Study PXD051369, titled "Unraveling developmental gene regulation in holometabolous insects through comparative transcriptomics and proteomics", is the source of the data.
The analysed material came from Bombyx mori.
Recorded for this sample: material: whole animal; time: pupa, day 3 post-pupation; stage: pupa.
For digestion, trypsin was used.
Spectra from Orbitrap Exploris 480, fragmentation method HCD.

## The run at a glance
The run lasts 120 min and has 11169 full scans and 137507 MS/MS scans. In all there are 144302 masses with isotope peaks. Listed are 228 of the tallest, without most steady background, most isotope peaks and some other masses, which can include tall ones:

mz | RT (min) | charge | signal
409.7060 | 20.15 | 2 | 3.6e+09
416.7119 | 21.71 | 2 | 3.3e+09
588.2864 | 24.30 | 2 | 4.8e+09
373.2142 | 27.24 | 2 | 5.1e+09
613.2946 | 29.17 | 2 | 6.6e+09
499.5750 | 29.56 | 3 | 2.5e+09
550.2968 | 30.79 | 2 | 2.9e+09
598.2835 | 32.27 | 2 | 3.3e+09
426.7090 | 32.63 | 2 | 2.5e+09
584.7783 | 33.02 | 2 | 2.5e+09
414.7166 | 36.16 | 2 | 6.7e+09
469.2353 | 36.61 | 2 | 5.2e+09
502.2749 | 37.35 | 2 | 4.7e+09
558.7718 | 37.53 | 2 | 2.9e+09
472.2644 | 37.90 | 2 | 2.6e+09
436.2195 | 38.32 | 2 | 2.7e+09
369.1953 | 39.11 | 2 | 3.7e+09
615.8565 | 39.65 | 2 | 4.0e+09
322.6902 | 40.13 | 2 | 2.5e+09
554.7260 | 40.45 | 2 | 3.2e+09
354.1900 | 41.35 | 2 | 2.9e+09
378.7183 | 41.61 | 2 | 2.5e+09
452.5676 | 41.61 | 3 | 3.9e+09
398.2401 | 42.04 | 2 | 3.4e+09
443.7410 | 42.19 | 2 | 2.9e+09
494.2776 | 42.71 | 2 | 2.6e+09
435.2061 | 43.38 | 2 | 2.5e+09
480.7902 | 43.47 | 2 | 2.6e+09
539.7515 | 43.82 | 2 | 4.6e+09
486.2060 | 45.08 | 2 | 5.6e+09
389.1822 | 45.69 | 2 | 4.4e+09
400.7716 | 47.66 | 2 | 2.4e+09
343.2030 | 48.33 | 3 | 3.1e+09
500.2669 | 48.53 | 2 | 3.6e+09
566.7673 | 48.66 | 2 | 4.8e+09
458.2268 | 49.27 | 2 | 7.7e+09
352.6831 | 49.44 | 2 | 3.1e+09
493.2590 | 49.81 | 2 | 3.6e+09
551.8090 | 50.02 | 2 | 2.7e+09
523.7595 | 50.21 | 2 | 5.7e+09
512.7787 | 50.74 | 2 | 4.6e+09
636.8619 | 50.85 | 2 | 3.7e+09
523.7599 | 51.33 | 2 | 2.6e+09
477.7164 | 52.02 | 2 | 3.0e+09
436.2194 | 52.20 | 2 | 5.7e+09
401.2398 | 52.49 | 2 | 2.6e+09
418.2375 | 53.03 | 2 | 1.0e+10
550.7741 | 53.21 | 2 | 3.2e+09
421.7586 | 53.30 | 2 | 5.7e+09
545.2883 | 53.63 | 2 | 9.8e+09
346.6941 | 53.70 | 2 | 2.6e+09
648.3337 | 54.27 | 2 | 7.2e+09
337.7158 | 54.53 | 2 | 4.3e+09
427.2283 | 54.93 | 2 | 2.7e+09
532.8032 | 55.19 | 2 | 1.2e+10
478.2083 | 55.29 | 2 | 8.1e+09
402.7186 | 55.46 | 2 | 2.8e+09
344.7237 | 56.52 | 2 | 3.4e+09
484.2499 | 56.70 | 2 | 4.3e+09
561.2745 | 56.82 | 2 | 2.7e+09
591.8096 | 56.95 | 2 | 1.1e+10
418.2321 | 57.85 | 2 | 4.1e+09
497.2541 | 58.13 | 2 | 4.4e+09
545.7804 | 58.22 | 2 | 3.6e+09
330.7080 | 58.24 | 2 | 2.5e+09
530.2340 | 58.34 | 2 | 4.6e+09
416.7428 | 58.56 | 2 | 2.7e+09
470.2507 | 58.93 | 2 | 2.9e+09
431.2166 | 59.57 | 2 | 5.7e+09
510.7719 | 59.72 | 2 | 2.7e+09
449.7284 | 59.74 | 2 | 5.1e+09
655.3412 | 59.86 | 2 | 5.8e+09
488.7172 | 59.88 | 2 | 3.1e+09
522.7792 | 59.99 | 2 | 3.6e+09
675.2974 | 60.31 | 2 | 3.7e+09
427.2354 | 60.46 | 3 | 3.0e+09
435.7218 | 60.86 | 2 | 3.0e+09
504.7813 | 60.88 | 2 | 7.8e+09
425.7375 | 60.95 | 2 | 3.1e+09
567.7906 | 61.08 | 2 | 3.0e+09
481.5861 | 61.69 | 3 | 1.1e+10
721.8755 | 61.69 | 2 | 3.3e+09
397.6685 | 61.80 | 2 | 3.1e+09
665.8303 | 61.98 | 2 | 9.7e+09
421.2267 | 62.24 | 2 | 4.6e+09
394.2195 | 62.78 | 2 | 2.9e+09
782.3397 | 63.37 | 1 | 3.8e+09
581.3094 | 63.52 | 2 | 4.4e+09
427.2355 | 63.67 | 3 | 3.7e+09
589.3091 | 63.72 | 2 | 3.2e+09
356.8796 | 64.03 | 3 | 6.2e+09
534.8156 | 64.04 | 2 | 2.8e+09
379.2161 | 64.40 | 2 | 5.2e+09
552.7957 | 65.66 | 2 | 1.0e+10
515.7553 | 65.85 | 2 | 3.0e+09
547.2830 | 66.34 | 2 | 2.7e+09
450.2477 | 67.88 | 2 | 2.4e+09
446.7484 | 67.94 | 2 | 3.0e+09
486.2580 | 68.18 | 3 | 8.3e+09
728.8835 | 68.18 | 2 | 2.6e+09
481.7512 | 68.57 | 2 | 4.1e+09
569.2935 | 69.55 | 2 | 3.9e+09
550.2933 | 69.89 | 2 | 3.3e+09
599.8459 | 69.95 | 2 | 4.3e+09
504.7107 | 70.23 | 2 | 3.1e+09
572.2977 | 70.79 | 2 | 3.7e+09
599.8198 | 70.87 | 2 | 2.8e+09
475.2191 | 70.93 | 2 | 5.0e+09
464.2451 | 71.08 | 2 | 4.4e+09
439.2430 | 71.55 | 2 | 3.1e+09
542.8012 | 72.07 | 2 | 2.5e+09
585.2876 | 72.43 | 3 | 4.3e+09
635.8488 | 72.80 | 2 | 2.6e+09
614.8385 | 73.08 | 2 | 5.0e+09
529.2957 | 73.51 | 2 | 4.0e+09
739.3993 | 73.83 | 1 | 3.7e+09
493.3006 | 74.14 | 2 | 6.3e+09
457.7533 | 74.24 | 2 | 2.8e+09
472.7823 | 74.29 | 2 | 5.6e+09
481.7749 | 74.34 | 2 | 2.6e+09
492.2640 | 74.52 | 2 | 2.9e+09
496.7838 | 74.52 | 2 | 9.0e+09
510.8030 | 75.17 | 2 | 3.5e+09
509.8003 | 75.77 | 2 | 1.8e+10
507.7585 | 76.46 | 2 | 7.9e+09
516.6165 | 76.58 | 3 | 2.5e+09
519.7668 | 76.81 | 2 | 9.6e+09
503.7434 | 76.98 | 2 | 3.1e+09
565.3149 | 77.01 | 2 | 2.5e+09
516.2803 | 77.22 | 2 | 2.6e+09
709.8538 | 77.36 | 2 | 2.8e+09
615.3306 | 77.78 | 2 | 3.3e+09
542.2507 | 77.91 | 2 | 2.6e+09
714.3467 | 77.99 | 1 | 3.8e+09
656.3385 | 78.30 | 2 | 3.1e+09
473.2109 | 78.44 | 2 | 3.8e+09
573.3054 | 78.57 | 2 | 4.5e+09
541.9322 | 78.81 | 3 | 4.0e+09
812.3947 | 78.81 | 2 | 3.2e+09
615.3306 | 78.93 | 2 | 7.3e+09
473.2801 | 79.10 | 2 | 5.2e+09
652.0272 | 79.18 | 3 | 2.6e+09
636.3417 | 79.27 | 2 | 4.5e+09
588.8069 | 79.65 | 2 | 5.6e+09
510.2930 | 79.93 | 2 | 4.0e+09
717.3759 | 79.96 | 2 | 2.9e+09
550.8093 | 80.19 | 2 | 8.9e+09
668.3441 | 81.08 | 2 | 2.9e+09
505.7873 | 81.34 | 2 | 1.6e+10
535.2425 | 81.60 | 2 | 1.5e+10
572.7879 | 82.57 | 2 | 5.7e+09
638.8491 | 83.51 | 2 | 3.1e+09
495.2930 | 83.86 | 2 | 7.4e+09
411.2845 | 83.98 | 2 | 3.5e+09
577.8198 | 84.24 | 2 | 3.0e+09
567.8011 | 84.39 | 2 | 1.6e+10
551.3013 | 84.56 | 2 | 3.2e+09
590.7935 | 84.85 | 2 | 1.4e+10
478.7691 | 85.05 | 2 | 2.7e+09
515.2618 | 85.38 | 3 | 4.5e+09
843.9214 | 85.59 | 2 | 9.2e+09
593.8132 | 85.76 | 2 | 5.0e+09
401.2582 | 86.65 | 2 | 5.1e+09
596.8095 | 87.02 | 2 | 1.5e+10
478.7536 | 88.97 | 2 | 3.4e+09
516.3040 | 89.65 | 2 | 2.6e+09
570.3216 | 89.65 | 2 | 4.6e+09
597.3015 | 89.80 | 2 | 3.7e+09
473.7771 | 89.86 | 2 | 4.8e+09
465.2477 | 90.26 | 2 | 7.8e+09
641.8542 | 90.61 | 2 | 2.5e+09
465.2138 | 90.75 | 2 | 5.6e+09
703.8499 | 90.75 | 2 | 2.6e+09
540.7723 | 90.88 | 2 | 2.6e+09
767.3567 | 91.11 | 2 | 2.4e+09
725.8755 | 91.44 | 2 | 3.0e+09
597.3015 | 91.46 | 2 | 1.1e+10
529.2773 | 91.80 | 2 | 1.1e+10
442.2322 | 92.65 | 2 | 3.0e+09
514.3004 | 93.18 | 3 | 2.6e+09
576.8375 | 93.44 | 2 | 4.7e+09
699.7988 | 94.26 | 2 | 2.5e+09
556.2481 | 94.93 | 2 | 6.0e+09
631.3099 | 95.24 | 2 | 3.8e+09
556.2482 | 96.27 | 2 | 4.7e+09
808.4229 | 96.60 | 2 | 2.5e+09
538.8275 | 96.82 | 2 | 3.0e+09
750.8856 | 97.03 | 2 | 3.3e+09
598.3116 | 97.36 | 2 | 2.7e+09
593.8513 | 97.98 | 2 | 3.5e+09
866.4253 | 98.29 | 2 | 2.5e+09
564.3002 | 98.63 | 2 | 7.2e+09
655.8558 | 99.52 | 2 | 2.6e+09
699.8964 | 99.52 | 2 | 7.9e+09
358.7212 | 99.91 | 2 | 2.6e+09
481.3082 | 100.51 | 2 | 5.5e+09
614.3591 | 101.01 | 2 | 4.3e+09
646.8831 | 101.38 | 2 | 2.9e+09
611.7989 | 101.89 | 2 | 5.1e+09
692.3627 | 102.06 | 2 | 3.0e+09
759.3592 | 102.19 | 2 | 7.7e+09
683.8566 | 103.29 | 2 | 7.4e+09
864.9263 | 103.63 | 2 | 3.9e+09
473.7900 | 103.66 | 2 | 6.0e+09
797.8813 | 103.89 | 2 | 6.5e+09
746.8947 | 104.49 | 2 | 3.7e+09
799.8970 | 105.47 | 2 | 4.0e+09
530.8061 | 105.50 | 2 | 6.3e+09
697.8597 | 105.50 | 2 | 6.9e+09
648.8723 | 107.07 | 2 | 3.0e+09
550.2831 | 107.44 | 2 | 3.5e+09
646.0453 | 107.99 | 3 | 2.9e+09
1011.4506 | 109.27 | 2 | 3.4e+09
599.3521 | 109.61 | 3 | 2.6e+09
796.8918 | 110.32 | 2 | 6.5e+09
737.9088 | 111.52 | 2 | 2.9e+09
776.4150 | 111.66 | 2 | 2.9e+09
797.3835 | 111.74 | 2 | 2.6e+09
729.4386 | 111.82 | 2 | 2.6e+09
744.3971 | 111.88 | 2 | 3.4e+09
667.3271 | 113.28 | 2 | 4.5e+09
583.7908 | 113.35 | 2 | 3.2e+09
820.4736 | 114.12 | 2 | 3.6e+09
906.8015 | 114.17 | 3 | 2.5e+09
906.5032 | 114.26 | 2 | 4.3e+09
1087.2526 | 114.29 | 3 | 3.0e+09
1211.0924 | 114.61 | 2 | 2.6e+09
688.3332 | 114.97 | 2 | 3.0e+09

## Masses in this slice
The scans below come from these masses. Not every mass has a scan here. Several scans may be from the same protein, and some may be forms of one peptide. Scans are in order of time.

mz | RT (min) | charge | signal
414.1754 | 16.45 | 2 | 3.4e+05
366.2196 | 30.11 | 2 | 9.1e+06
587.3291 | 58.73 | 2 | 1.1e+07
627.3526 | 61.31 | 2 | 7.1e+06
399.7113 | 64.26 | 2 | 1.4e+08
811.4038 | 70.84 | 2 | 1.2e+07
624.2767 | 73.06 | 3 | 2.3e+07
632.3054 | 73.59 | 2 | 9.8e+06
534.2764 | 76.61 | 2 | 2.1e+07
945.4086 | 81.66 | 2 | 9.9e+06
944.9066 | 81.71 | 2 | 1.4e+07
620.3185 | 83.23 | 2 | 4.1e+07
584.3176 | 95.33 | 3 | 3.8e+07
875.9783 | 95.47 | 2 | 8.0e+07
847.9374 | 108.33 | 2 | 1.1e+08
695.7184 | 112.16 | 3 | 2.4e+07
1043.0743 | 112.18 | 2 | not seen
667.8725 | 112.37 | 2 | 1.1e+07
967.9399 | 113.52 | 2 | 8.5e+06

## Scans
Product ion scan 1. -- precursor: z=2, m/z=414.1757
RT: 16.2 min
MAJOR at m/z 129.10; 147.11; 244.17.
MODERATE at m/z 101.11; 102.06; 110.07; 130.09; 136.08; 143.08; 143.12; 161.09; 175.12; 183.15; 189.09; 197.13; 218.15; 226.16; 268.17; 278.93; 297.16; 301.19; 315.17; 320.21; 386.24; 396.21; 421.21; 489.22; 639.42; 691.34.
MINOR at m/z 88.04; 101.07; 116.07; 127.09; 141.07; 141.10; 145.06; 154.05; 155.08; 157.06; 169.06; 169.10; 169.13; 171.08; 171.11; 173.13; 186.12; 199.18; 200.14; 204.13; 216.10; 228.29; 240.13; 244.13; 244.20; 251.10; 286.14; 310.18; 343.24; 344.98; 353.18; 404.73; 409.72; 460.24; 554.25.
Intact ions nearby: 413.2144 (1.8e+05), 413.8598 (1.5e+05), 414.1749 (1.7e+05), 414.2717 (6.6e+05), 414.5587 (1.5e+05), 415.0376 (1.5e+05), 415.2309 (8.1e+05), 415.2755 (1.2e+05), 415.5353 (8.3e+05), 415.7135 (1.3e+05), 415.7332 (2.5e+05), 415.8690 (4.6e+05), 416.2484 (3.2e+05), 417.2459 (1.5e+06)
Top candidate: unknown

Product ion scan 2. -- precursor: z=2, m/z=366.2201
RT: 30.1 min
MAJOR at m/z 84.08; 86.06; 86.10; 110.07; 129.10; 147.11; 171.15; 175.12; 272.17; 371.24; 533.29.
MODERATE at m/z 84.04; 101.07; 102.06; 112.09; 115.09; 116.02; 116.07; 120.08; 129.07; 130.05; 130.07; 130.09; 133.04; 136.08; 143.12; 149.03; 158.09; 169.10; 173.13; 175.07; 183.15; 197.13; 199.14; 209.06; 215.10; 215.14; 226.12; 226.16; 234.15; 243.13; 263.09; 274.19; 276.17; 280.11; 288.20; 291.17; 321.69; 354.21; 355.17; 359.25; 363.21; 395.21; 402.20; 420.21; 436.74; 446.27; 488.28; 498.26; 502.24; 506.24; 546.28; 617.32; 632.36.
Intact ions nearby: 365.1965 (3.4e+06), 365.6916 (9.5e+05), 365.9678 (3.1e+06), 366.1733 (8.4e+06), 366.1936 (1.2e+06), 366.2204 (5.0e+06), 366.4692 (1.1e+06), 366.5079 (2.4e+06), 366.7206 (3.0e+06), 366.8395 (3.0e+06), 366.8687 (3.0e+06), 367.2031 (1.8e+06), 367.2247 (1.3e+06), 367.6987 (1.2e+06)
Top candidate: VVLEGSK 99%
Source protein: Uncharacterized protein (A0A8R2C9N6)
Fragment ions: 147.11 y1 +K | 234.15 y2 +S | 291.17 y3 +G | 420.21 y4 +E | 533.29 y5 +L | 632.36 y6 +V | 199.14 b2 +VV | 129.10 y1-H2O | 130.09 y1-NH3 | 402.20 y4-H2O | 171.15 a2 | 84.04 imm. E-H2O | 84.08 imm. K-NH3 | 86.10 imm. L/I | 102.06 imm. E

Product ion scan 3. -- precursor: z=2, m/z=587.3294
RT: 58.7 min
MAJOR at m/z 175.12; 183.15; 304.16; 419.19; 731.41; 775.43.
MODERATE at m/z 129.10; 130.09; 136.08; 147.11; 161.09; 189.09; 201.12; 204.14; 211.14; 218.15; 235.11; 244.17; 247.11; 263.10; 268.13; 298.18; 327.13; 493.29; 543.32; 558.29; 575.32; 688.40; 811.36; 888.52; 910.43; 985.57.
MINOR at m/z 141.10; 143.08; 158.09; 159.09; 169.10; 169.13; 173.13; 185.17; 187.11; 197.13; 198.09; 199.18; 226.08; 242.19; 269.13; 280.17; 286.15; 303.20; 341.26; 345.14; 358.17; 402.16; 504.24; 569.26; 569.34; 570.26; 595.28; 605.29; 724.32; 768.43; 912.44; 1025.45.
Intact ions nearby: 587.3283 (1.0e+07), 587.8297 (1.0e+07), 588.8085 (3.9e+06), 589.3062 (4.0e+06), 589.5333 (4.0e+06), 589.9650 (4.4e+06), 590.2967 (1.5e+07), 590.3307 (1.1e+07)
Top candidate: TSPISLGSNVAK 99%
Source protein: GCS light chain (A0A8R1WJP3)
Fragment ions: 147.11 y1 +K | 218.15 y2 +A | 575.32 y6 | 688.40 y7 +L | 775.43 y8 +S | 888.52 y9 +I | 985.57 y10 +P | 493.29 y10^2+ | 189.09 b2 +TS | 129.10 y1-H2O | 130.09 y1-NH3 | 201.12 y2-NH3 | 558.29 y6-NH3 | 268.13 b3-H2O | 161.09 a2 | 280.17 int. SPI-H2O | 298.18 int. SPI | 358.17 int. GSNV

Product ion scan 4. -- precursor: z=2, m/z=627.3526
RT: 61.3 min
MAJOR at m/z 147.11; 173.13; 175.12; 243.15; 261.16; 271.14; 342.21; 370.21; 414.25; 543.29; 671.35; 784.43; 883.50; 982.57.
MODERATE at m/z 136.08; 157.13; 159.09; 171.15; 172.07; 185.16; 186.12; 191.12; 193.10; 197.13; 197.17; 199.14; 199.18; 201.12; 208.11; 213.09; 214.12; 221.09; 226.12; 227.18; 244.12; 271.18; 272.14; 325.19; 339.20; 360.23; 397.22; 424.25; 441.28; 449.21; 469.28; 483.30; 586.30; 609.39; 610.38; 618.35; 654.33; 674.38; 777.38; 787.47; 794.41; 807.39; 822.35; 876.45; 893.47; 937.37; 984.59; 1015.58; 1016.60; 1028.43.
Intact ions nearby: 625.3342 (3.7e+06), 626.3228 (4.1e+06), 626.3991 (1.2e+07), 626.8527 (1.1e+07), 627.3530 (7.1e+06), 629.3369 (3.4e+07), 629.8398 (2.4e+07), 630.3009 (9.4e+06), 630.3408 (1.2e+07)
Top candidate: GGGVVVLQEPAAR isolated at M+1 90%
Source protein: Uncharacterized protein (A0A8R2C9N6)
Fragment ions: 175.12 y1 +R | 414.25 y4 +PAA | 543.29 y5 +E | 671.35 y6 +Q | 784.43 y7 +L | 883.50 y8 +V | 982.57 y9 +V | 172.07 b3 +GGG | 271.14 b4 +V | 370.21 b5 +V | 469.28 b6 +V | 397.22 y4-NH3 | 654.33 y6-NH3 | 243.15 a4 | 342.21 a5 | 441.28 a6 | 618.35 parent-NH3^2+ | 171.15 int. VV-CO | 199.14 int. VV | 214.12 int. GGV

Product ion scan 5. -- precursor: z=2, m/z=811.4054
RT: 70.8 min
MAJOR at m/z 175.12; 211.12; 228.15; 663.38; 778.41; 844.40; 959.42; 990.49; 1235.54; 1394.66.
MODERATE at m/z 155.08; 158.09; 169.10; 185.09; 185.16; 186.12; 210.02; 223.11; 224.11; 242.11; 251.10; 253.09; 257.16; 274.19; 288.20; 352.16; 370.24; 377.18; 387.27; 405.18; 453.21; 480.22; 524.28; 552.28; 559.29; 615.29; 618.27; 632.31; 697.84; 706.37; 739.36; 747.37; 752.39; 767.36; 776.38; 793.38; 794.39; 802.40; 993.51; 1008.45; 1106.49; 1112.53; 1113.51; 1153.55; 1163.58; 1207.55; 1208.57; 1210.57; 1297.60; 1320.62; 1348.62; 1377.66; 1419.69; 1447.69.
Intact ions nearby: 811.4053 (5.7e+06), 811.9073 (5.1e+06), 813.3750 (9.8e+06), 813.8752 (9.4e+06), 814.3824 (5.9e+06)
Top candidate: ARPSGYPDDFELVR 99%
Source protein: Uncharacterized protein (A0A8R2C9N6)
Fragment ions: 175.12 y1 +R | 274.19 y2 +V | 387.27 y3 +L | 663.38 y5 +FE | 778.41 y6 +D | 990.49 y8 +PD | 1153.55 y9 +Y | 1210.57 y10 +G | 1297.60 y11 +S | 1394.66 y12 +P | 697.84 y12^2+ | 228.15 b2 +AR | 632.31 b6 | 844.40 b8 +PD | 959.42 b9 +D | 480.22 b9^2+ | 1106.49 b10 +F | 1235.54 b11 +E | 618.27 b11^2+ | 1348.62 b12 +L | 1447.69 b13 +V | 158.09 y1-NH3 | 257.16 y2-NH3 | 370.24 y3-NH3 | 211.12 b2-NH3 | 615.29 b6-NH3 | 1419.69 a13 | 802.40 parent-H2O^2+ | 185.09 int. PS | 242.11 int. PSG | 405.18 int. PSGY

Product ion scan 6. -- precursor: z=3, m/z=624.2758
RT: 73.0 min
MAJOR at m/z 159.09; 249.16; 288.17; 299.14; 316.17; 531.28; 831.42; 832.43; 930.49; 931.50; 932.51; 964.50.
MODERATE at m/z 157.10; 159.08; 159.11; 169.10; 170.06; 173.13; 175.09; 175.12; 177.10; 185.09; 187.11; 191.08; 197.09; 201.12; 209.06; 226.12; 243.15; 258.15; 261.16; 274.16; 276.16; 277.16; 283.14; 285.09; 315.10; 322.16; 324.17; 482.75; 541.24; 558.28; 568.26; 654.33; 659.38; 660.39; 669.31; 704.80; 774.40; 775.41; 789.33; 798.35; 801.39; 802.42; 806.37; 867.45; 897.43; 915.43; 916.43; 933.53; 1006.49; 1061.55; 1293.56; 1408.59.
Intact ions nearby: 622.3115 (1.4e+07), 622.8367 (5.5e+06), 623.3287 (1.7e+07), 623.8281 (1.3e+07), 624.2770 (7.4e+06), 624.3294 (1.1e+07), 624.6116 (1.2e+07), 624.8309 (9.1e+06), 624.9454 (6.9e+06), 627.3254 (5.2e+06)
Top candidate: LYWDDGDSLHTYEEK 99%
Source protein: Uncharacterized protein (A0A8R2C9N6)
Fragment ions: 276.16 y2 +EK | 568.26 y4 +YE | 669.31 y5 +T | 806.37 y6 +H | 1006.49 y8 +SL | 1293.56 y11 +DGD | 1408.59 y12 +D | 704.80 y12^2+ | 277.16 b2 +LY | 258.15 y2-H2O | 249.16 a2 | 159.09 imm. W

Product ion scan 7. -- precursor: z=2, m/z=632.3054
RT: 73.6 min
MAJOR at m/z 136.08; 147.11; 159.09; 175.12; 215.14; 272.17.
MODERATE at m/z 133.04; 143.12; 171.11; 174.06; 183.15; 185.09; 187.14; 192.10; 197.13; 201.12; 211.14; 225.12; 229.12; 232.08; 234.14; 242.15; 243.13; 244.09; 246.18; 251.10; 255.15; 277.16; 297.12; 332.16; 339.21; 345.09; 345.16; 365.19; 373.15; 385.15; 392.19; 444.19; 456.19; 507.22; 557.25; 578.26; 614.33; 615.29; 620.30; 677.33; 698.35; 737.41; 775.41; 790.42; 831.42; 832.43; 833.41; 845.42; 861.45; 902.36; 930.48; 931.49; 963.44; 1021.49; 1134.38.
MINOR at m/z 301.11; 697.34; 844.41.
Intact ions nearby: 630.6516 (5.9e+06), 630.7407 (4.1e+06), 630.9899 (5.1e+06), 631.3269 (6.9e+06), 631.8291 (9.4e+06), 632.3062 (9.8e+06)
Top candidate: ELC[+57.0215]ALVADNMK 99%
Source protein: Uncharacterized protein (A0A8R2C9N6)
Fragment ions: 147.11 y1 +K | 392.19 y3 +NM | 507.22 y4 +D | 578.26 y5 +A | 677.33 y6 +V | 790.42 y7 +L | 861.45 y8 +A | 1021.49 y9 +C[+57.0215] | 243.13 b2 +EL | 844.41 y8-NH3 | 225.12 b2-H2O | 385.15 b3-H2O | 456.19 b4-H2O | 215.14 a2 | 301.11 int. ADN | 345.16 int. LC[+57.0215]A | 133.04 imm. C(cam)

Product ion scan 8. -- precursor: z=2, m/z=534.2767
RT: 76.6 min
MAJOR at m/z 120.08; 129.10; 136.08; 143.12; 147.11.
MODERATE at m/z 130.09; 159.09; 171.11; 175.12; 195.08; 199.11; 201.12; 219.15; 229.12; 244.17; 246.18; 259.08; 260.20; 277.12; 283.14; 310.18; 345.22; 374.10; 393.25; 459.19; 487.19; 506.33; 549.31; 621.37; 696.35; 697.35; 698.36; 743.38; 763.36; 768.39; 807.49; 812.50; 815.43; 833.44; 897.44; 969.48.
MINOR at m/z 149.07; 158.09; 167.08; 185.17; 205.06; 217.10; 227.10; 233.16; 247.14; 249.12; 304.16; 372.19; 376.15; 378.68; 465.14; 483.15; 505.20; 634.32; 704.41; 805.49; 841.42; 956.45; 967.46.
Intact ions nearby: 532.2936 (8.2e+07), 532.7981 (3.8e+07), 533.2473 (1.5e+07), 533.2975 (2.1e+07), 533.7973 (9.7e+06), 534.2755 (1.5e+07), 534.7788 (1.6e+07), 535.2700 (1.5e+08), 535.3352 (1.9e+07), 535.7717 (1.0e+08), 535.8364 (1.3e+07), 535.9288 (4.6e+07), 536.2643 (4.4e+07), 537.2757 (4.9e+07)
Top candidate: GIEM[+15.9949]DIFVK 99%
Source protein: Uncharacterized protein (A0A8R2C9N6)
Fragment ions: 147.11 y1 +K | 246.18 y2 +V | 393.25 y3 +F | 506.33 y4 +I | 768.39 y6 +M[+15.9949]D | 897.44 y7 +E | 171.11 b2 +GI | 129.10 y1-H2O | 130.09 y1-NH3 | 833.44 y7-CH4SO | 143.12 a2 | 201.12 int. DI-CO | 219.15 int. FV-CO | 229.12 int. DI | 247.14 int. FV | 376.15 int. M[+15.9949]DI | 505.20 int. IEM[+15.9949]D | 120.08 imm. F

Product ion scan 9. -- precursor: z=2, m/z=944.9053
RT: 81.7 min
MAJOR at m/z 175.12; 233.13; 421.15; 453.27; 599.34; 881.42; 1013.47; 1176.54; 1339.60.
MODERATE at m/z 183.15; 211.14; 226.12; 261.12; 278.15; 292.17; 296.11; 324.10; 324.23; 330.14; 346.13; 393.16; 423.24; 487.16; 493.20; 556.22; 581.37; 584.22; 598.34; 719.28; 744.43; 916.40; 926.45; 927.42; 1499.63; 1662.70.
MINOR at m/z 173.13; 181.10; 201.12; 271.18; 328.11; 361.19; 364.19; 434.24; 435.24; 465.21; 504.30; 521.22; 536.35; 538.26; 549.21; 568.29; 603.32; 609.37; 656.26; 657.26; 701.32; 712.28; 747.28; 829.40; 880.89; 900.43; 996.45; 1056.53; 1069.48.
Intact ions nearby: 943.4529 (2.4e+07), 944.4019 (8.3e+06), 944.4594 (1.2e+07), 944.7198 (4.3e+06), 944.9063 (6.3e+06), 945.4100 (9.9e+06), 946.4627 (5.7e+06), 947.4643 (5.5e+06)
Top candidate: GAPYC[+57.0215]YYPSQYDTFR isolated at M+1 99%
Source protein: Uncharacterized protein (A0A8R2C9N6)
Fragment ions: 175.12 y1 +R | 423.24 y3 +TF | 538.26 y4 +D | 701.32 y5 +Y | 1013.47 y8 +PSQ | 1176.54 y9 +Y | 1339.60 y10 +Y | 1499.63 y11 +C[+57.0215] | 1662.70 y12 +Y | 226.12 b3 +GAP | 549.21 b5 +YC[+57.0215] | 712.28 b6 +Y | 996.45 y8-NH3 | 521.22 a5 | 421.15 int. PYC[+57.0215] | 487.16 int. YC[+57.0215]Y | 584.22 int. PYC[+57.0215]Y | 747.28 int. PYC[+57.0215]YY

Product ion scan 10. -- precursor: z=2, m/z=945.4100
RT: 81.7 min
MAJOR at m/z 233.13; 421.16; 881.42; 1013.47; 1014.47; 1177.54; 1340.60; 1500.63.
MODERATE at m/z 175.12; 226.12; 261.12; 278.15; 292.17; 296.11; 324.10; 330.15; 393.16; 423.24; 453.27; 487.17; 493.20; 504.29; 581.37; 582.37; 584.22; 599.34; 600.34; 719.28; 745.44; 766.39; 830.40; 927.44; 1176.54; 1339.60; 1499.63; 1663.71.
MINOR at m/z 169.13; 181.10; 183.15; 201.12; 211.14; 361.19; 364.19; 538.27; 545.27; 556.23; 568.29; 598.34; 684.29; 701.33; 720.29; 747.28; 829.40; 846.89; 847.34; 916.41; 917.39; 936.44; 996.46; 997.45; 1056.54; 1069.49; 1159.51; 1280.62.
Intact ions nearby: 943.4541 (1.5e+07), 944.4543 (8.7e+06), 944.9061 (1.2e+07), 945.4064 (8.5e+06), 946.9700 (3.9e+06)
Top candidate: GAPYC[+57.0215]YYPSQYDTFR isolated at M+2 99%
Source protein: Uncharacterized protein (A0A8R2C9N6)
Fragment ions: 175.12 y1 +R | 423.24 y3 +TF | 538.27 y4 +D | 701.33 y5 +Y | 829.40 y6 +Q | 916.41 y7 +S | 1013.47 y8 +P | 1176.54 y9 +Y | 1339.60 y10 +Y | 1499.63 y11 +C[+57.0215] | 226.12 b3 +GAP | 996.46 y8-NH3 | 1159.51 y9-NH3 | 421.16 int. PYC[+57.0215] | 487.17 int. YC[+57.0215]Y | 584.22 int. PYC[+57.0215]Y | 747.28 int. PYC[+57.0215]YY | 830.40 y6 M+1 | 1014.47 y8 M+1 | 1177.54 y9 M+1 | 1340.60 y10 M+1 | 1500.63 y11 M+1

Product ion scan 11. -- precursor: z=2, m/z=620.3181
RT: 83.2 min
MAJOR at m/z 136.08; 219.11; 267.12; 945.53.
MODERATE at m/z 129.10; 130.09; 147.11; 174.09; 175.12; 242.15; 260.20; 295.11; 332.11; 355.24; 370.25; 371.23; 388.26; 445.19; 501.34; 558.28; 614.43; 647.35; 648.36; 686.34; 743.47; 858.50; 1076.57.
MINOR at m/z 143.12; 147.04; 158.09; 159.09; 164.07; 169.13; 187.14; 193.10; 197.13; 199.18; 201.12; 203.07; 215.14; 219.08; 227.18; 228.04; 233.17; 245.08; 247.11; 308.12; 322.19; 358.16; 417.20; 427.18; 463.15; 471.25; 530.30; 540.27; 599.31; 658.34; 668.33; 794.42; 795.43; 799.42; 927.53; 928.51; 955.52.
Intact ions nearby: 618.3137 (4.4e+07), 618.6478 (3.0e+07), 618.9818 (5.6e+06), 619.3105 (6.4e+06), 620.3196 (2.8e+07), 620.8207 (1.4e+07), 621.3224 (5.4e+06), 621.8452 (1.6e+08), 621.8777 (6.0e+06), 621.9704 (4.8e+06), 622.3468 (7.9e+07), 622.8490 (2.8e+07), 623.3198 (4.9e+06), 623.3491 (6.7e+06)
Top candidate: YMSDEILQIK 99%
Source protein: Uncharacterized protein (A0A8R2C9N6)
Fragment ions: 147.11 y1 +K | 260.20 y2 +I | 388.26 y3 +Q | 501.34 y4 +L | 614.43 y5 +I | 743.47 y6 +E | 858.50 y7 +D | 945.53 y8 +S | 1076.57 y9 +M | 295.11 b2 +YM | 129.10 y1-H2O | 130.09 y1-NH3 | 370.25 y3-H2O | 371.23 y3-NH3 | 267.12 a2 | 199.18 int. IL-CO | 203.07 int. SD | 227.18 int. IL | 242.15 int. LQ | 245.08 int. DE | 332.11 int. SDE | 355.24 int. ILQ | 358.16 int. DEI | 445.19 int. SDEI | 463.15 int. MSDE | 471.25 int. DEIL | 136.08 imm. Y

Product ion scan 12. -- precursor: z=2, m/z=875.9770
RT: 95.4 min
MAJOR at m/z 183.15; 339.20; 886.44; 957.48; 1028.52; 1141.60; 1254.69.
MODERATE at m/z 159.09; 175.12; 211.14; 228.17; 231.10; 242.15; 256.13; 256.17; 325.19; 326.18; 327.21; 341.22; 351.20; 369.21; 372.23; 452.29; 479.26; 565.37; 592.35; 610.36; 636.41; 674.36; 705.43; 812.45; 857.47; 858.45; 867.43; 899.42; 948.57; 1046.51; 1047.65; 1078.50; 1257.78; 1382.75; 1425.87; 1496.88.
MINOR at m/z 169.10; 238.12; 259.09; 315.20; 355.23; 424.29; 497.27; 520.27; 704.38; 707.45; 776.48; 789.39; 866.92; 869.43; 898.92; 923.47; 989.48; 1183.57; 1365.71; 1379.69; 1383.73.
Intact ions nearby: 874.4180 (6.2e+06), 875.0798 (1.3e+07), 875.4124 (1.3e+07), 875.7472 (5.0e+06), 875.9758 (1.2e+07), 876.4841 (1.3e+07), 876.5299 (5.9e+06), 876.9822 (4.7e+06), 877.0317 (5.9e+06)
Top candidate: SAPLQLLAAPDAAAAASGR 99%
Source protein: Uncharacterized protein (A0A8R2C9N6)
Fragment ions: 175.12 y1 +R | 674.36 y8 | 789.39 y9 +D | 886.44 y10 +P | 957.48 y11 +A | 1028.52 y12 +A | 1141.60 y13 +L | 1254.69 y14 +L | 1382.75 y15 +Q | 256.13 b3 +SAP | 369.21 b4 +L | 497.27 b5 +Q | 610.36 b6 +L | 1365.71 y15-NH3 | 238.12 b3-H2O | 351.20 b4-H2O | 479.26 b5-H2O | 592.35 b6-H2O | 705.43 b7-H2O | 341.22 a4 | 169.10 int. AP | 183.15 int. PL-CO | 211.14 int. PL | 242.15 int. LQ | 256.17 int. LAA | 339.20 int. PLQ | 355.23 int. LQL | 452.29 int. PLQL | 565.37 int. PLQLL | 636.41 int. PLQLLA

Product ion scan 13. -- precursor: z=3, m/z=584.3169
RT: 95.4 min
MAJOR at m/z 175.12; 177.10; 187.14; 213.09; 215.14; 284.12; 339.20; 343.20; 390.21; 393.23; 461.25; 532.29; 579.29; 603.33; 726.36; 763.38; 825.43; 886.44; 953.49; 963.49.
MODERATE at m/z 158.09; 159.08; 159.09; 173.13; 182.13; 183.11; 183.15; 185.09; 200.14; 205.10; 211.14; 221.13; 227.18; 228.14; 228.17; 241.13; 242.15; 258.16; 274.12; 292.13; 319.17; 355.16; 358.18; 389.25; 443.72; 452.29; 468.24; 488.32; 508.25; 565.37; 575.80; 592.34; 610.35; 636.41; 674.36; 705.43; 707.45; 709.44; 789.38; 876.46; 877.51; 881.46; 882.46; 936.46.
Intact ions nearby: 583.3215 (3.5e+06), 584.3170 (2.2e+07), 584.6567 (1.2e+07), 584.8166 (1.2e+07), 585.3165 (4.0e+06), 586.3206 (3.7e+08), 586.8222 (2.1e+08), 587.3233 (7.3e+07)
Same neutral mass as scan 12, in a different charge state and at about the same time. The peaks in common include scan 12's b6, y1, y8, y9 and y10.
Top candidate: SAPLQLLAAPDAAAAASGR 90%
Source protein: Uncharacterized protein (A0A8R2C9N6)
Fragment ions: 175.12 y1 +R | 319.17 y3 +SG | 390.21 y4 +A | 461.25 y5 +A | 532.29 y6 +A | 674.36 y8 +AA | 789.38 y9 +D | 886.44 y10 +P | 443.72 y10^2+ | 159.08 b2 +SA | 610.35 b6 | 158.09 y1-NH3 | 592.34 b6-H2O | 705.43 b7-H2O | 228.14 a3 | 284.12 int. APD | 339.20 int. PLQ | 355.16 int. AAPD | 452.29 int. PLQL | 565.37 int. PLQLL | 636.41 int. PLQLLA
Likely co-fragmented peptide: TLQVFADAFR [z=2] - 215.14 b2 | 343.20 b3 | 393.23 y3 | 508.25 y4 | 579.29 y5 | 726.36 y6 | 825.43 y7 | 953.49 y8

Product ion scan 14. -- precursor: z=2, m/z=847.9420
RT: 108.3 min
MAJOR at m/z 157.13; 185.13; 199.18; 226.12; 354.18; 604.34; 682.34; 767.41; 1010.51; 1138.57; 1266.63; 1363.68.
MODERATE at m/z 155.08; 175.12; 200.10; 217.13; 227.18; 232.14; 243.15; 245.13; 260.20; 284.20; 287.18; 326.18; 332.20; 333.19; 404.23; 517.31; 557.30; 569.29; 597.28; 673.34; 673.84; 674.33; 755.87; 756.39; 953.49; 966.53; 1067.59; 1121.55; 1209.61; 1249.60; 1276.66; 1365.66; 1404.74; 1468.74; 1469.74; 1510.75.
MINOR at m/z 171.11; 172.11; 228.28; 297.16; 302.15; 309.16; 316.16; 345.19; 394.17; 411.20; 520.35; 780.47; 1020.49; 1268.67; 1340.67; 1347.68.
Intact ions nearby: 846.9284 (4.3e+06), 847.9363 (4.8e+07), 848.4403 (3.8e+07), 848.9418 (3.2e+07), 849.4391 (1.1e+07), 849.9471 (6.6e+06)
Top candidate: ALFPGAQGWYSLATGR 90%
Source protein: Uncharacterized protein (A0A8R2C9N6)
Fragment ions: 175.12 y1 +R | 232.14 y2 +G | 333.19 y3 +T | 404.23 y4 +A | 517.31 y5 +L | 604.34 y6 +S | 767.41 y7 +Y | 953.49 y8 +W | 1010.51 y9 +G | 1138.57 y10 +Q | 1209.61 y11 +A | 1266.63 y12 +G | 1363.68 y13 +P | 682.34 y13^2+ | 1510.75 y14 +F | 755.87 y14^2+ | 185.13 b2 +AL | 332.20 b3 +F | 316.16 y3-NH3 | 1121.55 y10-NH3 | 1249.60 y12-NH3 | 673.34 y13-H2O^2+ | 673.84 y13-NH3^2+ | 157.13 a2 | 155.08 int. PG | 172.11 int. AQ-CO | 200.10 int. AQ | 217.13 int. FP-CO | 226.12 int. PGA | 245.13 int. FP | 302.15 int. FPG | 354.18 int. PGAQ | 411.20 int. PGAQG | 597.28 int. PGAQGW

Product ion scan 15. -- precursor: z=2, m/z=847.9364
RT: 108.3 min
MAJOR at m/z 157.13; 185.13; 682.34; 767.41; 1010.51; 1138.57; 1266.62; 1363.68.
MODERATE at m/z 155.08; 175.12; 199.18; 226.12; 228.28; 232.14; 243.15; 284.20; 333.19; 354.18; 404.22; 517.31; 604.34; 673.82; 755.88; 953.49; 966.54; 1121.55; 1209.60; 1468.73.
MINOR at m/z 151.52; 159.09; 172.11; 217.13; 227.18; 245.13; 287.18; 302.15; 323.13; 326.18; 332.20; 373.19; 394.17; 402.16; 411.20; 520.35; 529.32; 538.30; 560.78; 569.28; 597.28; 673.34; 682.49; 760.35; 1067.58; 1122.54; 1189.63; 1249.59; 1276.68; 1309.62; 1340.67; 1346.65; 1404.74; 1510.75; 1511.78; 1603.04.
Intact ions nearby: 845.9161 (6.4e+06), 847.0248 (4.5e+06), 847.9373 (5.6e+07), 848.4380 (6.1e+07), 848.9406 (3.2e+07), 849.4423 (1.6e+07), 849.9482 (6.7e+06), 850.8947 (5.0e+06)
Same precursor as scan 14 and at about the same time. The peaks in common include scan 14's y9, y10, y11, y12, y13, y13^2+, y14 and y14^2+.
Top candidate: ALFPGAQGWYSLATGR 99%
Source protein: Uncharacterized protein (A0A8R2C9N6)
Fragment ions: 175.12 y1 +R | 232.14 y2 +G | 333.19 y3 +T | 404.22 y4 +A | 517.31 y5 +L | 604.34 y6 +S | 767.41 y7 +Y | 953.49 y8 +W | 1010.51 y9 +G | 1138.57 y10 +Q | 1209.60 y11 +A | 1266.62 y12 +G | 1363.68 y13 +P | 682.34 y13^2+ | 1510.75 y14 +F | 755.88 y14^2+ | 185.13 b2 +AL | 332.20 b3 +F | 1121.55 y10-NH3 | 560.78 y10-H2O^2+ | 1249.59 y12-NH3 | 1346.65 y13-NH3 | 673.34 y13-H2O^2+ | 673.82 y13-NH3^2+ | 157.13 a2 | 155.08 int. PG | 217.13 int. FP-CO | 226.12 int. PGA | 245.13 int. FP | 302.15 int. FPG | 354.18 int. PGAQ | 373.19 int. FPGA | 411.20 int. PGAQG | 597.28 int. PGAQGW | 159.09 imm. W

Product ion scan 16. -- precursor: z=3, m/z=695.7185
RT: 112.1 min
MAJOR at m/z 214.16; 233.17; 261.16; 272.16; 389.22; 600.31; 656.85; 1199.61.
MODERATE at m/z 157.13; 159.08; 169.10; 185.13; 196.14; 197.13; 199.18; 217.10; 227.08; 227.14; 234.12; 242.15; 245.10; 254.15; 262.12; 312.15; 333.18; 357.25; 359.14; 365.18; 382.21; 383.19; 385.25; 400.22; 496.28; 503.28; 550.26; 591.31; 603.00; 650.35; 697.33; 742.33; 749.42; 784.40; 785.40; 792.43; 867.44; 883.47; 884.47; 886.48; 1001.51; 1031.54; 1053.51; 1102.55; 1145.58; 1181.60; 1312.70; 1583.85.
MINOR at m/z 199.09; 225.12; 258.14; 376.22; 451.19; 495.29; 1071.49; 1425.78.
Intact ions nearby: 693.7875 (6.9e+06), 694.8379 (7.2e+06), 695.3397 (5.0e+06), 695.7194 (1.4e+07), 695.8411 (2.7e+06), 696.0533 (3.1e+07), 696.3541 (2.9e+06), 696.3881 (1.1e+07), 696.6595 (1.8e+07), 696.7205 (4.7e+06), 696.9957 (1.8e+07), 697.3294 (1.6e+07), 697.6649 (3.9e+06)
Top candidate: FLQISAILPTDHVFGLGEK 99%
Source protein: Uncharacterized protein (A0A8R2C9N6)
Fragment ions: 333.18 y3 +GEK | 503.28 y5 +GL | 650.35 y6 +F | 749.42 y7 +V | 886.48 y8 +H | 1001.51 y9 +D | 1102.55 y10 +T | 1199.61 y11 +P | 600.31 y11^2+ | 1312.70 y12 +L | 656.85 y12^2+ | 1425.78 y13 +I | 1583.85 y15 +SA | 792.43 y15^2+ | 261.16 b2 +FL | 389.22 b3 +Q | 258.14 y2-H2O | 1181.60 y11-H2O | 233.17 a2 | 157.13 int. AI-CO | 159.08 int. SA | 185.13 int. AI | 214.16 int. LQ-CO | 242.15 int. LQ | 254.15 int. ISA-H2O | 272.16 int. ISA | 385.25 int. ISAI | 400.22 int. QISA | 451.19 int. PTDH | 550.26 int. PTDHV | 697.33 int. PTDHVF

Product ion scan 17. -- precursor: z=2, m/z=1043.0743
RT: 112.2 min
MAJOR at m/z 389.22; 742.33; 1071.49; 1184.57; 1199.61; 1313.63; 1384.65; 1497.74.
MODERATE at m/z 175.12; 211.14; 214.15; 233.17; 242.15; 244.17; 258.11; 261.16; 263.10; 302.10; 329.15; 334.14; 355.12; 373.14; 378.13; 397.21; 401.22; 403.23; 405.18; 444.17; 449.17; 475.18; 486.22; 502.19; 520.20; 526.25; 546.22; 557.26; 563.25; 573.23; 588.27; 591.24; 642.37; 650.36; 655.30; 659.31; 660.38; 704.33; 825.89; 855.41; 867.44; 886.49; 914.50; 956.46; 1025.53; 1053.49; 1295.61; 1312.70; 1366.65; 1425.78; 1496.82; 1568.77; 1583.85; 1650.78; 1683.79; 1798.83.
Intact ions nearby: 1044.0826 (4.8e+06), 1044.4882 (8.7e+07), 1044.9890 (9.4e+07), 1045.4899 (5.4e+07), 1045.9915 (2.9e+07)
Same neutral mass as scan 16, in a different charge state and at about the same time. Recurring here: that scan's b2, b3, y6, y8, y11, y12, y13 and y15.
Top candidate: FLQISAILPTDHVFGLGEK 99%
Source protein: Uncharacterized protein (A0A8R2C9N6)
Fragment ions: 650.36 y6 | 886.49 y8 +HV | 1199.61 y11 +PTD | 1312.70 y12 +L | 1425.78 y13 +I | 1496.82 y14 +A | 1583.85 y15 +S | 261.16 b2 +FL | 389.22 b3 +Q | 660.38 b6 +ISA | 642.37 b6-H2O | 233.17 a2

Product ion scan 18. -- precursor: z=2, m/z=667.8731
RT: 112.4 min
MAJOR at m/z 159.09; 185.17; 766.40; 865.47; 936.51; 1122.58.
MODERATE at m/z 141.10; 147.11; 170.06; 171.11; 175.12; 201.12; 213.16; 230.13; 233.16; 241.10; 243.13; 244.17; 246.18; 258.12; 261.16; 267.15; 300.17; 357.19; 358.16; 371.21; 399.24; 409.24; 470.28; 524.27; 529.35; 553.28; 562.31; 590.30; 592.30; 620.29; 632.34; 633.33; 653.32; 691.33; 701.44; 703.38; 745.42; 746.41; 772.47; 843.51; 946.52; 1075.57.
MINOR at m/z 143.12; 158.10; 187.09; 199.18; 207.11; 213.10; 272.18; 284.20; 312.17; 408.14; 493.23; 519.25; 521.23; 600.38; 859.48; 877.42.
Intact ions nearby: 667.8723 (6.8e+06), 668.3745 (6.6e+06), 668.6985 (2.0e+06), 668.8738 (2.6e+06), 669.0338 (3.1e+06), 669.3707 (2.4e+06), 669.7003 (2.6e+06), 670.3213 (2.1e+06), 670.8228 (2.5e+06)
Top candidate: VLWAVLEDYVK 99%
Source protein: GCS light chain (A0A8R1WJP3)
Fragment ions: 147.11 y1 +K | 246.18 y2 +V | 409.24 y3 +Y | 524.27 y4 +D | 653.32 y5 +E | 766.40 y6 +L | 865.47 y7 +V | 936.51 y8 +A | 1122.58 y9 +W | 213.16 b2 +VL | 399.24 b3 +W | 470.28 b4 +A | 553.28 y9-NH3^2+ | 185.17 a2 | 143.12 int. AV-CO | 171.11 int. AV | 230.13 int. WA-CO | 243.13 int. LE | 258.12 int. WA | 272.18 int. LW-CO | 284.20 int. AVL | 300.17 int. LW | 357.19 int. WAV | 371.21 int. LWA | 408.14 int. EDY | 521.23 int. LEDY | 159.09 imm. W
Likely co-fragmented peptide: ITVNEFGTEAVAATAGILAR [z=3] - 175.12 y1 | 529.35 y5 | 600.38 y6 | 701.44 y7 | 772.47 y8 | 843.51 y9

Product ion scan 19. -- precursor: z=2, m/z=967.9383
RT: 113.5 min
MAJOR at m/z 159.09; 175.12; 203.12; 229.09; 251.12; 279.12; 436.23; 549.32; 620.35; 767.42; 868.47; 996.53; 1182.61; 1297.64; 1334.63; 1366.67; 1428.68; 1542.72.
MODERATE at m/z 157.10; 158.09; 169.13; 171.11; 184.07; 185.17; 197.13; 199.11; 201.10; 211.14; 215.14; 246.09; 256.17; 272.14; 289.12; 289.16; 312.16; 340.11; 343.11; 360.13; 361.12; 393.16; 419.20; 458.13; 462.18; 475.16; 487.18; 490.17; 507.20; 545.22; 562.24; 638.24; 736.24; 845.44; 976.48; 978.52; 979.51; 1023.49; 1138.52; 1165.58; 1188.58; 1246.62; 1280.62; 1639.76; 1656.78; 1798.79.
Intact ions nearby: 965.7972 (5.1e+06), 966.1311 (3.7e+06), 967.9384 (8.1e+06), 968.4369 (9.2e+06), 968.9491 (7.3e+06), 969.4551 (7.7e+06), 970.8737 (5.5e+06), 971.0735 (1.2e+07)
Top candidate: FMNNMDWQTFAIFNR 99%
Source protein: Uncharacterized protein (A0A8R2C9N6)
Fragment ions: 175.12 y1 +R | 289.16 y2 +N | 436.23 y3 +F | 549.32 y4 +I | 620.35 y5 +A | 767.42 y6 +F | 868.47 y7 +T | 996.53 y8 +Q | 1182.61 y9 +W | 1297.64 y10 +D | 1428.68 y11 +M | 1542.72 y12 +N | 1656.78 y13 +N | 279.12 b2 +FM | 393.16 b3 +N | 507.20 b4 +N | 638.24 b5 +M | 158.09 y1-NH3 | 272.14 y2-NH3 | 419.20 y3-NH3 | 978.52 y8-H2O | 979.51 y8-NH3 | 1165.58 y9-NH3 | 1280.62 y10-NH3 | 490.17 b4-NH3 | 251.12 a2 | 201.10 int. NN-CO | 229.09 int. NN | 246.09 int. MN | 360.13 int. MNN | 361.12 int. NMD | 475.16 int. NNMD | 159.09 imm. W

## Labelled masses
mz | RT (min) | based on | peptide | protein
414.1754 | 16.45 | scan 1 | unknown | -
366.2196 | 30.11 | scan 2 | VVLEGSK | Uncharacterized protein (A0A8R2C9N6)
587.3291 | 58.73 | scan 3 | TSPISLGSNVAK | GCS light chain (A0A8R1WJP3)
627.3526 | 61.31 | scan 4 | GGGVVVLQEPAAR isolated at M+1 | Uncharacterized protein (A0A8R2C9N6)
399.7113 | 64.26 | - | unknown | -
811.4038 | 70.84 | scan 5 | ARPSGYPDDFELVR | Uncharacterized protein (A0A8R2C9N6)
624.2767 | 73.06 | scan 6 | LYWDDGDSLHTYEEK | Uncharacterized protein (A0A8R2C9N6)
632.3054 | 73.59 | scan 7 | ELC[+57.0215]ALVADNMK | Uncharacterized protein (A0A8R2C9N6)
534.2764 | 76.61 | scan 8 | GIEM[+15.9949]DIFVK | Uncharacterized protein (A0A8R2C9N6)
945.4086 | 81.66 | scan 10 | GAPYC[+57.0215]YYPSQYDTFR isolated at M+2 | Uncharacterized protein (A0A8R2C9N6)
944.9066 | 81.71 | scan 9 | GAPYC[+57.0215]YYPSQYDTFR isolated at M+1 | Uncharacterized protein (A0A8R2C9N6)
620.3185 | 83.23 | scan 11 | YMSDEILQIK | Uncharacterized protein (A0A8R2C9N6)
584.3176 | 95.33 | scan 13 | SAPLQLLAAPDAAAAASGR | Uncharacterized protein (A0A8R2C9N6)
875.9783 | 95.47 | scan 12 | SAPLQLLAAPDAAAAASGR | Uncharacterized protein (A0A8R2C9N6)
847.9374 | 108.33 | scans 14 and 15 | ALFPGAQGWYSLATGR | Uncharacterized protein (A0A8R2C9N6)
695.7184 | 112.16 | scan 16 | FLQISAILPTDHVFGLGEK | Uncharacterized protein (A0A8R2C9N6)
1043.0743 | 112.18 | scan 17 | FLQISAILPTDHVFGLGEK | Uncharacterized protein (A0A8R2C9N6)
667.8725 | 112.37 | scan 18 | VLWAVLEDYVK | GCS light chain (A0A8R1WJP3)
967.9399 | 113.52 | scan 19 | FMNNMDWQTFAIFNR | Uncharacterized protein (A0A8R2C9N6)

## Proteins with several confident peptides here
- Scans 2, 4, 5, 6, 7, 8, 9, 10, 11, 12, 13, 14, 15, 16, 17 and 19: 12 peptides of Uncharacterized protein (A0A8R2C9N6). These scans cover residues 248-258, 286-300, 318-331, 336-345, 375-381, 410-428, 432-446, 626-634, 929-944, 964-976 and 986-1019 of its 1904 residues.
- Scans 3 and 18: 2 peptides of GCS light chain (A0A8R1WJP3). These scans cover residues 168-179 and 205-215 of its 333 residues.